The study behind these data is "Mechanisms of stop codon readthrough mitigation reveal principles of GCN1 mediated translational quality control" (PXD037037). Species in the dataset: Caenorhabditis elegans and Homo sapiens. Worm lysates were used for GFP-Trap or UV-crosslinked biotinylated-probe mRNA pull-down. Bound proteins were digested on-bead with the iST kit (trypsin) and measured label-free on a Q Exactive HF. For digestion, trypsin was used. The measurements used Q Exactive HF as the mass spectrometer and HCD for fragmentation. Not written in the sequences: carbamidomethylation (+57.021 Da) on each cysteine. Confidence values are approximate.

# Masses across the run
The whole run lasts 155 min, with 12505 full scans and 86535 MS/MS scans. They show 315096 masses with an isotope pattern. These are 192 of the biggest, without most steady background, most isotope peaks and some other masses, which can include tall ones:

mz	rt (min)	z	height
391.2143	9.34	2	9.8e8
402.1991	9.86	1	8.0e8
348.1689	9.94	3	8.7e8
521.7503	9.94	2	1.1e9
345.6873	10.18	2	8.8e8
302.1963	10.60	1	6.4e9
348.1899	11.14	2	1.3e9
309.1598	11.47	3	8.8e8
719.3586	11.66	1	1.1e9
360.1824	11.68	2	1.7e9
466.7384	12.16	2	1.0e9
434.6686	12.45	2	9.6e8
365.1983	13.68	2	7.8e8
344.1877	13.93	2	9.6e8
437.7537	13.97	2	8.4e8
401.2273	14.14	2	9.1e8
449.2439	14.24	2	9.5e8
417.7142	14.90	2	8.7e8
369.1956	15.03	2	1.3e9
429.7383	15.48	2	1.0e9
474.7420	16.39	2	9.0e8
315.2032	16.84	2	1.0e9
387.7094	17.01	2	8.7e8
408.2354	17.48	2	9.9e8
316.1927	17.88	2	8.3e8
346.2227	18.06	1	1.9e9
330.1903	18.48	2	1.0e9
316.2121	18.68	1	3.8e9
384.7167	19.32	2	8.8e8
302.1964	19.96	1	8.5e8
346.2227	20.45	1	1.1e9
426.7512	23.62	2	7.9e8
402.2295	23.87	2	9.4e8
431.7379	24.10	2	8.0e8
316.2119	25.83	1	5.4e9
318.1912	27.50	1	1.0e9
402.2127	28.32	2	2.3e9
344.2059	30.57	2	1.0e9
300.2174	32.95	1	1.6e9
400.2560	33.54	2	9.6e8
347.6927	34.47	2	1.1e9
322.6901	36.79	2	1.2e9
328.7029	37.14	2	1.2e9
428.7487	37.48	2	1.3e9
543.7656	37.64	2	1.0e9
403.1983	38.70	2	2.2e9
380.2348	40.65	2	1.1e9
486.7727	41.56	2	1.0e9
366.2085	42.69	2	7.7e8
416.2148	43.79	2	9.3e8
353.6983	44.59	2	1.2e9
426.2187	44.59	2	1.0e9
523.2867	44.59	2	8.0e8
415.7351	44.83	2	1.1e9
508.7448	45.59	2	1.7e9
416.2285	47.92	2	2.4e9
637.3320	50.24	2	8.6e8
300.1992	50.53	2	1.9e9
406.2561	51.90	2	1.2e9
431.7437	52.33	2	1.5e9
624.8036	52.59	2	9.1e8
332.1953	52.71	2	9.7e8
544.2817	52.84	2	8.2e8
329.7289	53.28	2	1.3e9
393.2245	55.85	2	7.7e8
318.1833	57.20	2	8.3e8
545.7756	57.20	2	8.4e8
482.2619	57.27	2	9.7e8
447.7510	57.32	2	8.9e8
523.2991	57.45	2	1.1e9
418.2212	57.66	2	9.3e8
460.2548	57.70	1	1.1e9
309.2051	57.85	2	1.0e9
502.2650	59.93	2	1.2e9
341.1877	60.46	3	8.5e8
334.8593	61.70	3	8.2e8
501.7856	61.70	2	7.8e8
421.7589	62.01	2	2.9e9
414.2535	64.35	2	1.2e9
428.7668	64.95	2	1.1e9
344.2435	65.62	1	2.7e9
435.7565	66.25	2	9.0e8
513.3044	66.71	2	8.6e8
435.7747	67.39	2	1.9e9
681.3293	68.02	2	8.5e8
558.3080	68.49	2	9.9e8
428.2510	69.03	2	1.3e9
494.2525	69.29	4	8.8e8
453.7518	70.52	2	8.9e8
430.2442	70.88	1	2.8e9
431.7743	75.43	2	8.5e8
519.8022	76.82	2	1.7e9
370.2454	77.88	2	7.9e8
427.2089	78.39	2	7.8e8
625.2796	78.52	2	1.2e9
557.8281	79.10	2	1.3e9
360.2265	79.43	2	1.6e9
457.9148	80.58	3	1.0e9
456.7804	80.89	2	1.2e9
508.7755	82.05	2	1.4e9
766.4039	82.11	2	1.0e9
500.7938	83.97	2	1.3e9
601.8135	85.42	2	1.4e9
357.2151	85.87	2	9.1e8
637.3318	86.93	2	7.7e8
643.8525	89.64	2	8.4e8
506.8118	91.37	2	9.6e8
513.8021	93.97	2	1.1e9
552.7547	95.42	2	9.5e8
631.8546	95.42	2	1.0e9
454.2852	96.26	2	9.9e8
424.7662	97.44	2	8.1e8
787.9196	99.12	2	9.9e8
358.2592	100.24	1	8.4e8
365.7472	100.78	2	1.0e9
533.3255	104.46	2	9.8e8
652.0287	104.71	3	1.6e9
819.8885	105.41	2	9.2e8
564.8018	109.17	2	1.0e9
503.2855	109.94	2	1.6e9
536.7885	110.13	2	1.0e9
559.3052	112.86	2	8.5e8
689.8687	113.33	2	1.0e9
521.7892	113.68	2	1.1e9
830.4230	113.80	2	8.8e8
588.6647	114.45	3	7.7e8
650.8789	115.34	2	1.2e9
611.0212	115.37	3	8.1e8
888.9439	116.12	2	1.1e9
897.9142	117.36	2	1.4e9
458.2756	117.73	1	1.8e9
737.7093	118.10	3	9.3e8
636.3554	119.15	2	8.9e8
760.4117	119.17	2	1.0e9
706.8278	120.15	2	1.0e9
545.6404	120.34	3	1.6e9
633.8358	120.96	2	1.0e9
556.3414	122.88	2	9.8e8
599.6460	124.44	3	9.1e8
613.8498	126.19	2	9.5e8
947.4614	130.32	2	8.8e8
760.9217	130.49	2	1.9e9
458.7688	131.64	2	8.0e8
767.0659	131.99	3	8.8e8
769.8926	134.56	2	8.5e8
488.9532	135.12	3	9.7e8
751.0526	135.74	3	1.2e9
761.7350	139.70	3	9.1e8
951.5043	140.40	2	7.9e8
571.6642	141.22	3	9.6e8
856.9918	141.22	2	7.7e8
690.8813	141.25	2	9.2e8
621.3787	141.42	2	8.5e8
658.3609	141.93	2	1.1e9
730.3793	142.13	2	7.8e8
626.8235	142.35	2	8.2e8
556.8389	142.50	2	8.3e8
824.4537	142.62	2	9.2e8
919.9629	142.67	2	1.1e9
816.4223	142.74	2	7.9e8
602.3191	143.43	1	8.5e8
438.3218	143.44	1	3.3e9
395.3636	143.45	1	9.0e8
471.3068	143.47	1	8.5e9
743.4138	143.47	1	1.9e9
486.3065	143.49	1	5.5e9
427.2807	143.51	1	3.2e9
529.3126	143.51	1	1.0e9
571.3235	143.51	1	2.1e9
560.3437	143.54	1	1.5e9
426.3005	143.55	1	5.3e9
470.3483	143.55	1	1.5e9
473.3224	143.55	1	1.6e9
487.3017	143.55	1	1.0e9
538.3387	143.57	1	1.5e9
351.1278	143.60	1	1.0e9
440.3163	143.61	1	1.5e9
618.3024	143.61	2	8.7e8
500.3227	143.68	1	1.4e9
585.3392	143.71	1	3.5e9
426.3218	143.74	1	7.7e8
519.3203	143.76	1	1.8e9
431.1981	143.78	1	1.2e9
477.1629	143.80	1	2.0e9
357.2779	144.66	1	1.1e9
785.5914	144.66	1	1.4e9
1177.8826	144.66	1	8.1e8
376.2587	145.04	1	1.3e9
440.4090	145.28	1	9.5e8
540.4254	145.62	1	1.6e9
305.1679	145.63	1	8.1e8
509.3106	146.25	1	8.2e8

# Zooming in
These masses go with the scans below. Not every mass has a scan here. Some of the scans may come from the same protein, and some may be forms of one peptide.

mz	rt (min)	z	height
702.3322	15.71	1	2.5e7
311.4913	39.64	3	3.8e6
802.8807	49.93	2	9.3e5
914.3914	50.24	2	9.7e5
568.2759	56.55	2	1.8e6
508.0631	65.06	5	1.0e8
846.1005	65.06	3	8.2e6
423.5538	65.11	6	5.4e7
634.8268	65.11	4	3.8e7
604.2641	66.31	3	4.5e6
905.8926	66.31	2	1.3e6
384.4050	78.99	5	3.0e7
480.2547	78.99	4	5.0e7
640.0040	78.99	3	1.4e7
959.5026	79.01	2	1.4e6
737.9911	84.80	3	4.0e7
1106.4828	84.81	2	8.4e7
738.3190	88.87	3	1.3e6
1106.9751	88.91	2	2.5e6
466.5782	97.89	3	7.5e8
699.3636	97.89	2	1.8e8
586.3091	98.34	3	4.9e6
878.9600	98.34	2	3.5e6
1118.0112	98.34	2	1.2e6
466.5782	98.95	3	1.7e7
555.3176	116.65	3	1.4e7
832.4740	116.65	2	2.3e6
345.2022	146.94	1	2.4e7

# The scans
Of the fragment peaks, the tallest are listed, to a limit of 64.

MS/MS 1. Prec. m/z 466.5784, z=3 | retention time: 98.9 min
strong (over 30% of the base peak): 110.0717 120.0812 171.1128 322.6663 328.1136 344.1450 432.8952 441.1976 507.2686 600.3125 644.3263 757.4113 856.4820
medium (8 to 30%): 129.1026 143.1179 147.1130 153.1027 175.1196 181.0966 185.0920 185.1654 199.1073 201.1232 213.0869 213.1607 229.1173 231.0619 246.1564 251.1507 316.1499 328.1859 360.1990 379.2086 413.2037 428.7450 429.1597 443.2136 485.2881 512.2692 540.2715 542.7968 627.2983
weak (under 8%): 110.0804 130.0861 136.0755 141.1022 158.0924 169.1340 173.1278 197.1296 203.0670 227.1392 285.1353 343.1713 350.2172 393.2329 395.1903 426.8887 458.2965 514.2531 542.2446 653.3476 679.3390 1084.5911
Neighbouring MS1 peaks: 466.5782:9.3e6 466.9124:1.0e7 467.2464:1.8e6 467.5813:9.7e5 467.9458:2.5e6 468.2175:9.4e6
Peaks accounted for: 110.07 [imm H], 120.08 [imm F], 158.09 [y1-NH3], 171.11 [a2], 175.12 [y1], 181.10 [b2-H2O], 185.09 [internal PD-CO], 185.17 [internal IV-CO], 199.11 [b2], 201.12 [internal DI-CO], 203.07 [internal DD-CO], 213.09 [internal PD], 213.16 [internal IV], 229.12 [internal DI], 231.06 [internal DD], 246.16 [y2], 251.15 [internal LH], 285.14 [internal HF], 322.67 [y5^2], 328.11 [internal PDD], 328.19 [internal DIV], 343.17 [y3-NH3], 344.15 [internal DDI], 350.22 [internal VLH], 360.20 [y3], 379.21 [y6^2], 428.75 [y7^2], 429.16 [b4], 432.90 [y11^3], 441.20 [internal PDDI], 443.21 [internal DDIV], 485.29 [y8^2], 507.27 [y4], 514.25 [a5], 542.24 [b5], 542.80 [y9^2], 600.31 [y10^2], 627.30 [y5-NH3], 644.33 [y5], 653.35 [internal PDDIVL], 757.41 [y6], 856.48 [y7], 1084.59 [y9]
Leading candidate: TPDDIVLHFNAR (very strong)

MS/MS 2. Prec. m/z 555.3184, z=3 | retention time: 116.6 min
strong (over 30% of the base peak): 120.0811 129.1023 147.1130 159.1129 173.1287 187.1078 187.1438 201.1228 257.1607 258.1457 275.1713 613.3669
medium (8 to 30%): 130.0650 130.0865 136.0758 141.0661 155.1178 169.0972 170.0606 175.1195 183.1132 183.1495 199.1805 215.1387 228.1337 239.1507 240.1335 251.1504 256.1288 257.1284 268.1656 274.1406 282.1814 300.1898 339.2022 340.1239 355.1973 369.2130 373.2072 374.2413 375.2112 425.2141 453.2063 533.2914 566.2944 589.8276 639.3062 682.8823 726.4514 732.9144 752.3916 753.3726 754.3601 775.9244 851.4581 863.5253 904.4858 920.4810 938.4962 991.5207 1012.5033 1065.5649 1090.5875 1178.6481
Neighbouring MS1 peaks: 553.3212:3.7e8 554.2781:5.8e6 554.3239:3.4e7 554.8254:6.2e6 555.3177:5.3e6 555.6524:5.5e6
Peaks accounted for: 129.10 [y1-H2O], 130.09 [y1-NH3], 147.11 [y1], 159.11 [internal SV-CO], 169.10 [internal PA], 173.13 [a2], 183.11 [b2-H2O], 187.11 [internal SV], 201.12 [b2], 228.13 [internal VQ], 240.13 [internal PAA], 251.15 [internal HL], 256.13 [internal SVS-H2O], 257.16 [y2-H2O], 258.15 [y2-NH3], 274.14 [internal SVS], 275.17 [y2], 282.18 [b3-H2O], 300.19 [b3], 339.20 [internal PAAV], 340.12 [internal SDH], 369.21 [b4-H2O], 373.21 [internal SVSV], 374.24 [y3], 453.21 [internal LSDH], 533.29 [y10^2], 589.83 [y11^2], 613.37 [y6], 682.88 [y13^2], 726.45 [y7], 775.92 [y15^2], 863.53 [y8], 920.48 [b9-H2O], 938.50 [b9], 1065.56 [y10], 1178.65 [y11]
Leading candidate: LSVSVLSDHLPAAVQK (very strong)

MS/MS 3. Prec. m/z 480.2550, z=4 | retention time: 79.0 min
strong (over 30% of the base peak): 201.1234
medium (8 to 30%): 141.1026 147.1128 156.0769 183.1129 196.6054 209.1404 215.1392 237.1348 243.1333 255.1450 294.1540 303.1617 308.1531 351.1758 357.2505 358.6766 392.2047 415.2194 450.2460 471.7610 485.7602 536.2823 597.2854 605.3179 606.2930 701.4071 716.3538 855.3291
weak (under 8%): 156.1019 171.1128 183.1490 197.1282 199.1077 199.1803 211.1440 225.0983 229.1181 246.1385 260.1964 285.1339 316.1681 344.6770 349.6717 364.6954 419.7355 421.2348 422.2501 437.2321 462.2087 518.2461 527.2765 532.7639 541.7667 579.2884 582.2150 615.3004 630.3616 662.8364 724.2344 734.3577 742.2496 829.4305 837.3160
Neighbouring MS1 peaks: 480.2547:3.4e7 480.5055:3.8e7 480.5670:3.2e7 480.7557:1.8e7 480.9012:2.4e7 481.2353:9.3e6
Peaks accounted for: 156.08 [y1], 171.11 [a2], 196.61 [y3^2], 199.11 [b2], 237.13 [y2-H2O], 246.14 [y4^2], 255.15 [y2], 294.15 [internal HGV], 303.16 [y6^2], 349.67 [b7-H2O^2], 351.18 [internal GGVH], 358.68 [b7^2], 392.20 [y3], 415.22 [b8^2], 462.21 [b5-H2O], 471.76 [b9^2], 527.28 [b10-H2O^2], 536.28 [b10^2], 579.29 [b6], 605.32 [y6], 615.30 [internal PSHGVH], 716.35 [b7], 734.36 [y7], 829.43 [b8]
Leading candidate: TPSHGVHLIEIEGGVHVH (very strong)

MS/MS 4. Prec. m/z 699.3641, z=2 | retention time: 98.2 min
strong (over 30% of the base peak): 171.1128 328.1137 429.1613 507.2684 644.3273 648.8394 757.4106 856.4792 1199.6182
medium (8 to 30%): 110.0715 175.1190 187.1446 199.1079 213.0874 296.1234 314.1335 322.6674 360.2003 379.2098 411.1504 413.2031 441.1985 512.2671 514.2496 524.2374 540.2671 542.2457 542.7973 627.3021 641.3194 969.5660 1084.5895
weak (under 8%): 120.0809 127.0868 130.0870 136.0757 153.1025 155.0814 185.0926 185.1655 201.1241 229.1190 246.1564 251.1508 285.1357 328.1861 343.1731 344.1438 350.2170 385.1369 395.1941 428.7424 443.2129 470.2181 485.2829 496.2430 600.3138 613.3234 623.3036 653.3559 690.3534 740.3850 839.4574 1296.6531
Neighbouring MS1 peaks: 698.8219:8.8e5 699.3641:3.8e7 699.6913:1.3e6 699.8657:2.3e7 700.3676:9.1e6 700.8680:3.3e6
Same neutral mass as scan 1, in a different charge state. Recurring here: scan 1's y6, y6^2, y7, y7^2, y8^2, y9, y9^2 and y10^2.
Peaks accounted for: 110.07 [imm H], 120.08 [imm F], 171.11 [a2], 175.12 [y1], 185.09 [internal PD-CO], 199.11 [b2], 201.12 [internal DI-CO], 213.09 [internal PD], 229.12 [internal DI], 246.16 [y2], 251.15 [internal LH], 285.14 [internal HF], 296.12 [b3-H2O], 314.13 [b3], 328.11 [internal PDD], 328.19 [internal DIV], 343.17 [y3-NH3], 344.14 [internal DDI], 350.22 [internal VLH], 360.20 [y3], 379.21 [y6^2], 411.15 [b4-H2O], 428.74 [y7^2], 429.16 [b4], 441.20 [internal PDDI], 443.21 [internal DDIV], 470.22 [internal HFNA], 485.28 [y8^2], 507.27 [y4], 514.25 [a5], 524.24 [b5-H2O], 540.27 [internal PDDIV], 542.25 [b5], 542.80 [y9^2], 600.31 [y10^2], 613.32 [a6], 623.30 [b6-H2O], 627.30 [y5-NH3], 641.32 [b6], 644.33 [y5], 648.84 [y11^2], 653.36 [internal PDDIVL], 690.35 [precursor-H2O^2], 740.39 [y6-NH3], 757.41 [y6], 839.46 [y7-NH3], 856.48 [y7], 969.57 [y8], 1084.59 [y9], 1199.62 [y10]
Leading candidate: TPDDIVLHFNAR (very strong)

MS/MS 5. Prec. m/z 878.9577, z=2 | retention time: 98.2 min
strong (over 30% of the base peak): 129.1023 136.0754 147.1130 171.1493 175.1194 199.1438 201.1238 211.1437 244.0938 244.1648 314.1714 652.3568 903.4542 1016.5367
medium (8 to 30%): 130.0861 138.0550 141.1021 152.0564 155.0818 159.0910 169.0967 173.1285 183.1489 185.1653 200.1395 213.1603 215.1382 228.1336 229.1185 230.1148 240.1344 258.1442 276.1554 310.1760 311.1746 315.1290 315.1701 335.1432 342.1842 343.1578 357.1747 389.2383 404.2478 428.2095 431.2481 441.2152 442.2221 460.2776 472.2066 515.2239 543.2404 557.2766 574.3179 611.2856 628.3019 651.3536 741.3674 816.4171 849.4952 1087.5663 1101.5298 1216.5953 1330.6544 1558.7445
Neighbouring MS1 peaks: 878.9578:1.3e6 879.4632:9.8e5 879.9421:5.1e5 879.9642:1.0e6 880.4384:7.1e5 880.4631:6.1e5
Peaks accounted for: 129.10 [y1-H2O], 130.09 [y1-NH3], 147.11 [y1], 171.15 [a2], 199.14 [b2], 258.14 [y2-H2O], 276.16 [y2], 314.17 [b3], 315.13 [internal NEA], 343.16 [internal DLN], 357.17 [internal LNE], 389.24 [y3], 428.21 [internal LNEA], 460.28 [y4], 574.32 [y5], 741.37 [b7], 816.42 [y7], 903.45 [y8], 1016.54 [y9], 1087.57 [y10], 1216.60 [y11], 1330.65 [y12], 1558.74 [y14]
Leading candidate: VVDLNEAISNQNAIEK (very strong)

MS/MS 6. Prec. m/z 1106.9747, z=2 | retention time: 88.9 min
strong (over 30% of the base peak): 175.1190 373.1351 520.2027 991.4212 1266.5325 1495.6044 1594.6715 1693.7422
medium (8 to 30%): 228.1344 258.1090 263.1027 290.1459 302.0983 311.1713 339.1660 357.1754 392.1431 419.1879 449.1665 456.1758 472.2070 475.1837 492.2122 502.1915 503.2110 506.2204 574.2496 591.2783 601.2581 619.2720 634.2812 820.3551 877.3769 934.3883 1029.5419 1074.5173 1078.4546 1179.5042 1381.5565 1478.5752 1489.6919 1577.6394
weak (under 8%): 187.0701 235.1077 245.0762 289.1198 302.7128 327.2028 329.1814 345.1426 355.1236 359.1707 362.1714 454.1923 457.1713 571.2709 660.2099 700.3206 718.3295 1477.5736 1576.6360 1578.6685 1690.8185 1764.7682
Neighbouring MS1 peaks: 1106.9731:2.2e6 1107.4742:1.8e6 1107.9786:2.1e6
Peaks accounted for: 175.12 [y1], 187.07 [internal EG], 228.13 [internal GAV], 235.11 [a2], 245.08 [internal DE], 258.11 [internal EGA], 263.10 [b2], 290.15 [y2], 302.10 [internal DEG], 327.20 [internal GAVV], 345.14 [internal QSE], 357.18 [internal EGAV], 373.14 [internal DEGA], 392.14 [b3], 419.19 [y3], 449.17 [b4], 492.21 [a5], 502.19 [b5-H2O], 506.22 [y4], 520.20 [b5], 591.28 [a6], 601.26 [b6-H2O], 619.27 [b6], 634.28 [y5], 820.36 [y6], 877.38 [y7], 991.42 [y9], 1078.45 [y10], 1179.50 [y11], 1266.53 [y12], 1381.56 [y13], 1478.58 [y14-NH3], 1495.60 [y14], 1577.64 [y15-NH3], 1594.67 [y15], 1693.74 [y16], 1764.77 [y17]
Leading candidate: FDEGAVVNN(+0.98)STSGGGWQSEDR (very strong)

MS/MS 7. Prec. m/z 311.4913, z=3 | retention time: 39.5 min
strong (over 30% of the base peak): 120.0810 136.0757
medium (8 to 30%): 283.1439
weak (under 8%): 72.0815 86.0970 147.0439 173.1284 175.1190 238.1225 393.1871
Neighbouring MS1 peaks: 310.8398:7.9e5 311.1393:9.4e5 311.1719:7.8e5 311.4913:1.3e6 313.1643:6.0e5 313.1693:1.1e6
Peaks accounted for: 86.10 [imm L/I], 120.08 [imm F], 173.13 [a2], 175.12 [y1]
Leading candidate: SLDSAFHR (weak)

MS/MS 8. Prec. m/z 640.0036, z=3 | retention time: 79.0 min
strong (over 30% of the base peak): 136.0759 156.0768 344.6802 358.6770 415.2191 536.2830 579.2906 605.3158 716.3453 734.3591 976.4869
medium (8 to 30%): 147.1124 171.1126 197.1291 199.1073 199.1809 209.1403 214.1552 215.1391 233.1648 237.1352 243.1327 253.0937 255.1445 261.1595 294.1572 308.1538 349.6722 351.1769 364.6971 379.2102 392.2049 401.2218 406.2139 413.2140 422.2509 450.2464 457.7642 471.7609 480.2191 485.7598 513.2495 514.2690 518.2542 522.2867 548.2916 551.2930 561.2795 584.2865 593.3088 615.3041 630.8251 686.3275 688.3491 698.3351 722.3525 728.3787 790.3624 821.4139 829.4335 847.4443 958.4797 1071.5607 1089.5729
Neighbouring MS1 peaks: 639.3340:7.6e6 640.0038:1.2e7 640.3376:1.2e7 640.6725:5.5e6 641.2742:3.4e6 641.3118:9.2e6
The same neutral mass as scan 3, at another charge and at about the same time. The peaks in common include that scan's b8^2, b9^2, b10^2, y1, y2, y3, y6 and y7.
Peaks accounted for: 156.08 [y1], 171.11 [a2], 199.11 [b2], 215.14 [internal IE-CO], 237.14 [y2-H2O], 243.13 [internal IE], 255.14 [y2], 294.16 [internal HGV], 349.67 [b7-H2O^2], 351.18 [internal GGVH], 358.68 [b7^2], 392.20 [y3], 406.21 [b8-H2O^2], 415.22 [b8^2], 471.76 [b9^2], 480.22 [b5], 536.28 [b10^2], 548.29 [y5], 551.29 [a6], 561.28 [b6-H2O], 579.29 [b6], 605.32 [y6], 615.30 [internal PSHGVH], 688.35 [a7], 698.34 [b7-H2O], 716.35 [b7], 734.36 [y7], 829.43 [b8], 847.44 [y8], 958.48 [y9-H2O], 976.49 [y9], 1071.56 [b10], 1089.57 [y10]
Leading candidate: TPSHGVHLIEIEGGVHVH (very strong)

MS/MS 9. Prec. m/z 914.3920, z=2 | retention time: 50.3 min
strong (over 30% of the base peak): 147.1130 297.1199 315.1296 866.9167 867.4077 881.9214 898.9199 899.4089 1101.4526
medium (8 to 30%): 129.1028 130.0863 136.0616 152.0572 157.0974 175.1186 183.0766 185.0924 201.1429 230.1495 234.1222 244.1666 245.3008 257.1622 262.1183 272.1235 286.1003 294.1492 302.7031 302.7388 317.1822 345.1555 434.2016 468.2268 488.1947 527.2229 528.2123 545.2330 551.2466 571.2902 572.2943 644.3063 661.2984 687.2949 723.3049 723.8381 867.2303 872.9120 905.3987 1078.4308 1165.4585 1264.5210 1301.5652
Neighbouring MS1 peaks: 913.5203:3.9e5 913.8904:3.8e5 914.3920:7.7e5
Peaks accounted for: 129.10 [y1-H2O], 130.09 [y1-NH3], 147.11 [y1], 183.08 [b2-H2O], 257.16 [y2-H2O], 297.12 [b3-H2O], 315.13 [b3], 434.20 [internal ANFT], 545.23 [b5-H2O], 551.25 [y4], 644.31 [b6-H2O], 723.30 [y6], 1078.43 [y9], 1165.46 [y10], 1264.52 [y11]
Leading candidate: EANFTVSSMHGDM(+15.99)EQK picked at isotope +1 (strong)

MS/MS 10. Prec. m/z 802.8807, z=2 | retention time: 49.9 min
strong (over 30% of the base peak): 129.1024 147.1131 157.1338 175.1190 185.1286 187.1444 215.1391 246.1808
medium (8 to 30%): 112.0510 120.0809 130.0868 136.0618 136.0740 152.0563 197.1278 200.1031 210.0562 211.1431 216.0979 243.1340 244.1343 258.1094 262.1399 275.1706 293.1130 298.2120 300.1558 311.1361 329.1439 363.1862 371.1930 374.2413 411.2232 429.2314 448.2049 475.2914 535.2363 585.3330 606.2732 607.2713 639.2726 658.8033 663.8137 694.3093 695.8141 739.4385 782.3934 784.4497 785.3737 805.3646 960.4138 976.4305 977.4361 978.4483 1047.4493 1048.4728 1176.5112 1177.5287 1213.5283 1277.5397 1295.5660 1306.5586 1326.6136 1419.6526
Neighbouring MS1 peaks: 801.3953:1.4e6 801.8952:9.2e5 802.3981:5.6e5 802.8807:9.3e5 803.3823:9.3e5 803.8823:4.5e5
Peaks accounted for: 129.10 [y1-H2O], 130.09 [y1-NH3], 147.11 [y1], 187.14 [a2], 197.13 [b2-H2O], 215.14 [b2], 246.18 [y2], 607.27 [y11-CH4SO^2], 639.27 [y11^2], 663.81 [y12-CH4SO^2], 694.31 [y6], 695.81 [y12^2], 960.41 [y8], 1047.45 [y9], 1277.54 [y11], 1326.61 [y12-CH4SO]
Leading candidate: TILTESHEAM(+15.99)DDVK (very strong)

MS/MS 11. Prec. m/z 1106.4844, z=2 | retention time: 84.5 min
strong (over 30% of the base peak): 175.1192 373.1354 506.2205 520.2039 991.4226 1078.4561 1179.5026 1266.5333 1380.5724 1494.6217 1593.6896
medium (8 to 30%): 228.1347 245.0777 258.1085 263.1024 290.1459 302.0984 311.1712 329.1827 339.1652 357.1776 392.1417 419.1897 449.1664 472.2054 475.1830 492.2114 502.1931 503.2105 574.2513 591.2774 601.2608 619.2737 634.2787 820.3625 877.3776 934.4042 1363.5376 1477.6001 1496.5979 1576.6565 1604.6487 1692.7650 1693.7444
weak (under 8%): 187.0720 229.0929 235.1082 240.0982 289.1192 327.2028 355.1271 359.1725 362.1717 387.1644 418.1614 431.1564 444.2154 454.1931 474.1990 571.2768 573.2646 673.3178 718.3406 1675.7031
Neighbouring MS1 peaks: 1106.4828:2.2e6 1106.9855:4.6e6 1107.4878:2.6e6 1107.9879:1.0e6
Against scan 6, this peptide measures about 0.98 Da lighter. The peaks in common include that scan's y4, y5, y6, y7, y9, y10, y11 and y12. Moved by the same mass: scan 6's y13 to 1380.57, y14 to 1494.62, y15 to 1593.69, y16 to 1692.77.
Peaks accounted for: 175.12 [y1], 187.07 [internal EG], 228.13 [internal GAV], 229.09 [internal NN], 235.11 [a2], 240.10 [internal EGA-H2O], 245.08 [internal DE], 258.11 [internal EGA], 263.10 [b2], 290.15 [y2], 302.10 [internal DEG], 327.20 [internal GAVV], 357.18 [internal EGAV], 373.14 [internal DEGA], 392.14 [b3], 419.19 [y3], 431.16 [b4-H2O], 449.17 [b4], 492.21 [a5], 502.19 [b5-H2O], 506.22 [y4], 520.20 [b5], 591.28 [a6], 601.26 [b6-H2O], 619.27 [b6], 634.28 [y5], 718.34 [b7], 820.36 [y6], 877.38 [y7], 934.40 [y8], 991.42 [y9], 1078.46 [y10], 1179.50 [y11], 1266.53 [y12], 1380.57 [y13], 1477.60 [y14-NH3], 1494.62 [y14], 1576.66 [y15-NH3], 1593.69 [y15], 1692.77 [y16]
Leading candidate: FDEGAVVNNSTSGGGWQSEDR (very strong)

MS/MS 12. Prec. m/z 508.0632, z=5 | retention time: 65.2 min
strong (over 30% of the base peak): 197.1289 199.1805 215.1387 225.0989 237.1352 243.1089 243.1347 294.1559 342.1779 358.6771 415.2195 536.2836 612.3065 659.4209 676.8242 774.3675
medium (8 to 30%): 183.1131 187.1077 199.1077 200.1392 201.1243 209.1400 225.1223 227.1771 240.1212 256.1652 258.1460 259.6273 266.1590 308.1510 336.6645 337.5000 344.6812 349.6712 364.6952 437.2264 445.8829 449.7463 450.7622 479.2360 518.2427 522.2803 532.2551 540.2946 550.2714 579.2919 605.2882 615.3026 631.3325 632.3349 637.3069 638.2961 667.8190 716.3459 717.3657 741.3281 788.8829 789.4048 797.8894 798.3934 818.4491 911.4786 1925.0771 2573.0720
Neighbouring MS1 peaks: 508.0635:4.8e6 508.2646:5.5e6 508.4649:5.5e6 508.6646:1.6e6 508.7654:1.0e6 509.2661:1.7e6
Relative to scan 3, this peptide measures about 618.29 Da heavier. The peaks in common include scan 3's b2, b6, b7, b7^2, b8^2 and b10^2. Moved by the same mass, divided by the ion's charge: that scan's y1 to 774.37 (y7 here), y6^2 to 612.31 (y12^2 here).
Peaks accounted for: 187.11 [internal VS], 199.11 [b2], 199.18 [internal LI-CO], 209.14 [internal VH-CO], 215.14 [internal IE-CO], 225.10 [y2-H2O], 225.12 [internal IE-H2O], 227.18 [internal LI], 237.14 [internal VH], 240.12 [y4^2], 243.11 [y2], 243.13 [internal IE], 258.15 [a3], 294.16 [internal HGV], 337.50 [y9^3], 342.18 [y3], 349.67 [b7-H2O^2], 358.68 [b7^2], 415.22 [b8^2], 437.23 [y8^2], 479.24 [y4], 532.26 [y15^3], 536.28 [b10^2], 550.27 [y5], 579.29 [b6], 612.31 [y12^2], 615.30 [internal PSHGVH], 637.31 [y6], 667.82 [y13-H2O^2], 676.82 [y13^2], 716.35 [b7], 774.37 [y7], 788.88 [y15-H2O^2], 797.89 [y15^2], 798.39 [y15^2 iso1]
Leading candidate: TPSHGVHLIEIEGGVHVHSAHVSH (very strong)

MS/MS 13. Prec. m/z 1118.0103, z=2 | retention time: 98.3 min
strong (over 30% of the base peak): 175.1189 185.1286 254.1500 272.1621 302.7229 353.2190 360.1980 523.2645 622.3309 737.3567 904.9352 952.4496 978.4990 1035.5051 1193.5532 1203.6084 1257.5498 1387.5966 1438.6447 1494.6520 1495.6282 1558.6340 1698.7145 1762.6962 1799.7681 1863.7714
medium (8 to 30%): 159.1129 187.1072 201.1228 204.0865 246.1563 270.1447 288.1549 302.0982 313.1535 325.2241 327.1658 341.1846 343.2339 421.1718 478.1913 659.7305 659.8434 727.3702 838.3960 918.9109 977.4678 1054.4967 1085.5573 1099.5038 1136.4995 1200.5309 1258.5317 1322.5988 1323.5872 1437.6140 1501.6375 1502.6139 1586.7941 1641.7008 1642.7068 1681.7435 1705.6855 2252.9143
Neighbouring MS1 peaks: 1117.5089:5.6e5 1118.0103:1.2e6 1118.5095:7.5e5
Peaks accounted for: 159.11 [internal SV-CO], 175.12 [y1], 185.13 [b2], 187.11 [internal SV], 201.12 [internal VT], 246.16 [y2], 254.15 [b3-H2O], 270.14 [internal SVT-H2O], 272.16 [b3], 288.15 [internal SVT], 302.10 [internal GDE], 353.22 [b4-H2O], 360.20 [y3], 523.26 [y4], 622.33 [y5], 737.36 [y6], 838.40 [y7], 952.45 [y8], 977.47 [b10], 1099.50 [y9], 1193.55 [y11-CH4SO], 1200.53 [y10], 1257.55 [y11], 1322.60 [y12-CH4SO], 1494.65 [y14-CH4SO], 1501.64 [y13], 1558.63 [y14], 1705.69 [y15], 1863.77 [y17]
Leading candidate: LASVTGFGDEGTM(+15.99)NTDVYNAR picked at isotope +1 (very strong)

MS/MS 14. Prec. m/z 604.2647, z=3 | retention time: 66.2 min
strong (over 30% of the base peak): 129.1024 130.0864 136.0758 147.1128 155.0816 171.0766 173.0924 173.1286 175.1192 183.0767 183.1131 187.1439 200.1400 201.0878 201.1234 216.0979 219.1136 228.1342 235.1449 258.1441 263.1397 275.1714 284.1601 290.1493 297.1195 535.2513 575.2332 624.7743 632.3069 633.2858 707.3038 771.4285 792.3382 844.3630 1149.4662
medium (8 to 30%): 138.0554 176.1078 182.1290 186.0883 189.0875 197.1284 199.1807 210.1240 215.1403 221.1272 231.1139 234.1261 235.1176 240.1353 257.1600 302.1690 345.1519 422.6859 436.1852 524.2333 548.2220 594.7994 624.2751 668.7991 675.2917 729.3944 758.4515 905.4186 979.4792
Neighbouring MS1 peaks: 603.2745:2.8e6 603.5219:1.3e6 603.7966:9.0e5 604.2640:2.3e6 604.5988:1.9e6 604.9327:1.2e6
Peaks accounted for: 129.10 [y1-H2O], 130.09 [y1-NH3], 147.11 [y1], 173.09 [a2], 183.08 [b2-H2O], 201.09 [b2], 257.16 [y2-H2O], 258.14 [y2-NH3], 275.17 [y2], 297.12 [b3-H2O], 345.15 [y6-H2O^2], 422.69 [y7^2], 535.25 [y4], 575.23 [y10^2], 624.77 [y11^2], 675.29 [y12^2], 707.30 [y6], 844.36 [y7], 1149.47 [y10]
Leading candidate: EANFTVSSMHGDMEQK (very strong)

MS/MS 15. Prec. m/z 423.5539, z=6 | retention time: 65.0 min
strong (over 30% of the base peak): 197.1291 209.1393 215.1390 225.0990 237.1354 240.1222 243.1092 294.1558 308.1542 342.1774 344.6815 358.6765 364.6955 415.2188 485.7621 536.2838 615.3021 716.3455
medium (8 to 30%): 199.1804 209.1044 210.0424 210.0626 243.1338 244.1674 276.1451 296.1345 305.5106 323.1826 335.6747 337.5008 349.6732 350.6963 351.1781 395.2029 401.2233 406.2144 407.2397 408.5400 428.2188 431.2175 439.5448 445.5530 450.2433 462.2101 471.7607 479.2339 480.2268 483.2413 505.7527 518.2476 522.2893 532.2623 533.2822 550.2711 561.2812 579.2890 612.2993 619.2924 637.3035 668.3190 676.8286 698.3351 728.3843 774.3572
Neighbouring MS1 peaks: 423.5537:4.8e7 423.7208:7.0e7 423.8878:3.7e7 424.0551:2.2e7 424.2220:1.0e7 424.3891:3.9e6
The same neutral mass as scan 12, in a different charge state and at about the same time. Recurring here: that scan's y4^2, y5, y6, y7, y9^3, y12^2, y13^2 and y15^3.
Peaks accounted for: 209.10 [internal AH], 209.14 [internal VH-CO], 215.14 [internal IE-CO], 225.10 [y2-H2O], 237.14 [internal VH], 240.12 [y4^2], 243.11 [y2], 243.13 [internal IE], 294.16 [internal HGV], 296.13 [internal HSA], 337.50 [y9^3], 342.18 [y3], 349.67 [b7-H2O^2], 351.18 [internal GGVH], 358.68 [b7^2], 395.20 [internal VHSA], 406.21 [b8-H2O^2], 407.24 [internal GVHL], 408.54 [y12^3], 415.22 [b8^2], 428.22 [y8-H2O^2], 431.22 [internal HGVH], 462.21 [b5-H2O], 471.76 [b9^2], 479.23 [y4], 480.23 [b5], 505.75 [y9^2], 532.26 [y15^3], 536.28 [b10^2], 550.27 [y5], 561.28 [b6-H2O], 579.29 [b6], 612.30 [y12^2], 615.30 [internal PSHGVH], 619.29 [y6-H2O], 637.30 [y6], 676.83 [y13^2], 698.34 [b7-H2O], 716.35 [b7], 774.36 [y7]
Leading candidate: TPSHGVHLIEIEGGVHVHSAHVSH (very strong)

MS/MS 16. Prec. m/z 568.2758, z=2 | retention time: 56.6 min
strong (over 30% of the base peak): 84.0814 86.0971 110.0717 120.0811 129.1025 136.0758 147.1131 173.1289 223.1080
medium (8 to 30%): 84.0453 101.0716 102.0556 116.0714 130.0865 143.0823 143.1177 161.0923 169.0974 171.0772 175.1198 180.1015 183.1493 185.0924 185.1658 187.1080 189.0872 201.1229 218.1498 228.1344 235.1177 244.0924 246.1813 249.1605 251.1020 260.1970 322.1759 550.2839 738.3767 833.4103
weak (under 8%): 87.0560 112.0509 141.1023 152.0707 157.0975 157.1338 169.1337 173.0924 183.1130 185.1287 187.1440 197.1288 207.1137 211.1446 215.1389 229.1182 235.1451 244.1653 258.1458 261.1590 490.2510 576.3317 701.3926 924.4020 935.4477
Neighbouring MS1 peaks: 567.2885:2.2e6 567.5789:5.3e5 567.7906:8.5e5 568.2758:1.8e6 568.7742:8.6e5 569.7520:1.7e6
Peaks accounted for: 84.05 [imm E-H2O], 84.08 [imm K-NH3], 86.10 [imm L/I], 102.06 [imm E], 110.07 [imm H], 120.08 [imm F], 129.10 [y1-H2O], 130.09 [y1-NH3], 136.08 [imm Y], 147.11 [y1], 223.11 [a2], 251.10 [b2], 738.38 [y6]
Leading candidate: SYFPHEIDK (weak)

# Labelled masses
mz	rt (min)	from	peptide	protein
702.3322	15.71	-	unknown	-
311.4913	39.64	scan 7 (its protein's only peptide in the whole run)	SLDSAFHR (uncertain)	dip-2, if the peptide is right (rests on one peptide)
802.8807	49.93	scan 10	TILTESHEAM(+15.99)DDVK	lonp-2
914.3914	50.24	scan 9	EANFTVSSMHGDM(+15.99)EQK picked at isotope +1	eif-4a3
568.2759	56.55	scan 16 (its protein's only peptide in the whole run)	SYFPHEIDK (uncertain)	rpoa-1, if the peptide is right (rests on one peptide)
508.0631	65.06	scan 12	TPSHGVHLIEIEGGVHVHSAHVSH	lec-6
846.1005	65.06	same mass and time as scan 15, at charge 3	TPSHGVHLIEIEGGVHVHSAHVSH	lec-6
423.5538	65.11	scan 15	TPSHGVHLIEIEGGVHVHSAHVSH	lec-6
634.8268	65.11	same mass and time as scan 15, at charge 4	TPSHGVHLIEIEGGVHVHSAHVSH	lec-6
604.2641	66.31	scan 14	EANFTVSSMHGDMEQK	eif-4a3
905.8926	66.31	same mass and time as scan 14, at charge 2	EANFTVSSMHGDMEQK	eif-4a3
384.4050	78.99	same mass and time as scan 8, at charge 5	TPSHGVHLIEIEGGVHVH	lec-6
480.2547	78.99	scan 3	TPSHGVHLIEIEGGVHVH	lec-6
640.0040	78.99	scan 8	TPSHGVHLIEIEGGVHVH	lec-6
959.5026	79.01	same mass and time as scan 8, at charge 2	TPSHGVHLIEIEGGVHVH	lec-6
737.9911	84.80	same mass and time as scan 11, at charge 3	FDEGAVVNNSTSGGGWQSEDR	lec-6
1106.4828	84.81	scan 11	FDEGAVVNNSTSGGGWQSEDR	lec-6
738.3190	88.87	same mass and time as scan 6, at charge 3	FDEGAVVNN(+0.98)STSGGGWQSEDR	lec-6
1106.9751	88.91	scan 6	FDEGAVVNN(+0.98)STSGGGWQSEDR	lec-6
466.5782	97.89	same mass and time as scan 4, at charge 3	TPDDIVLHFNAR	lec-6
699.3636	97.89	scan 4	TPDDIVLHFNAR	lec-6
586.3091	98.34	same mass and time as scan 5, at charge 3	VVDLNEAISNQNAIEK	lonp-2
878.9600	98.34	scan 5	VVDLNEAISNQNAIEK	lonp-2
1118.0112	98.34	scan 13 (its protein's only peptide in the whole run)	LASVTGFGDEGTM(+15.99)NTDVYNAR picked at isotope +1	dip-2 (rests on one peptide)
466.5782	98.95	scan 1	TPDDIVLHFNAR	lec-6
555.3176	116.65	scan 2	LSVSVLSDHLPAAVQK	dagl-2
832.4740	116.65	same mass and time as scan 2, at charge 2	LSVSVLSDHLPAAVQK	dagl-2
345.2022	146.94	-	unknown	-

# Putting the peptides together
- Scans 1, 3, 4, 6, 8, 11, 12 and 15: 4 peptides of Galectin (lec-6, Q9N384). These scans cover residues 53-85 and 123-146 of its 146 residues.
- Scans 5 and 10: 2 peptides of Lon protease homolog 2, peroxisomal (lonp-2, Q9XW87). These scans cover residues 110-125 and 298-311 of its 773 residues.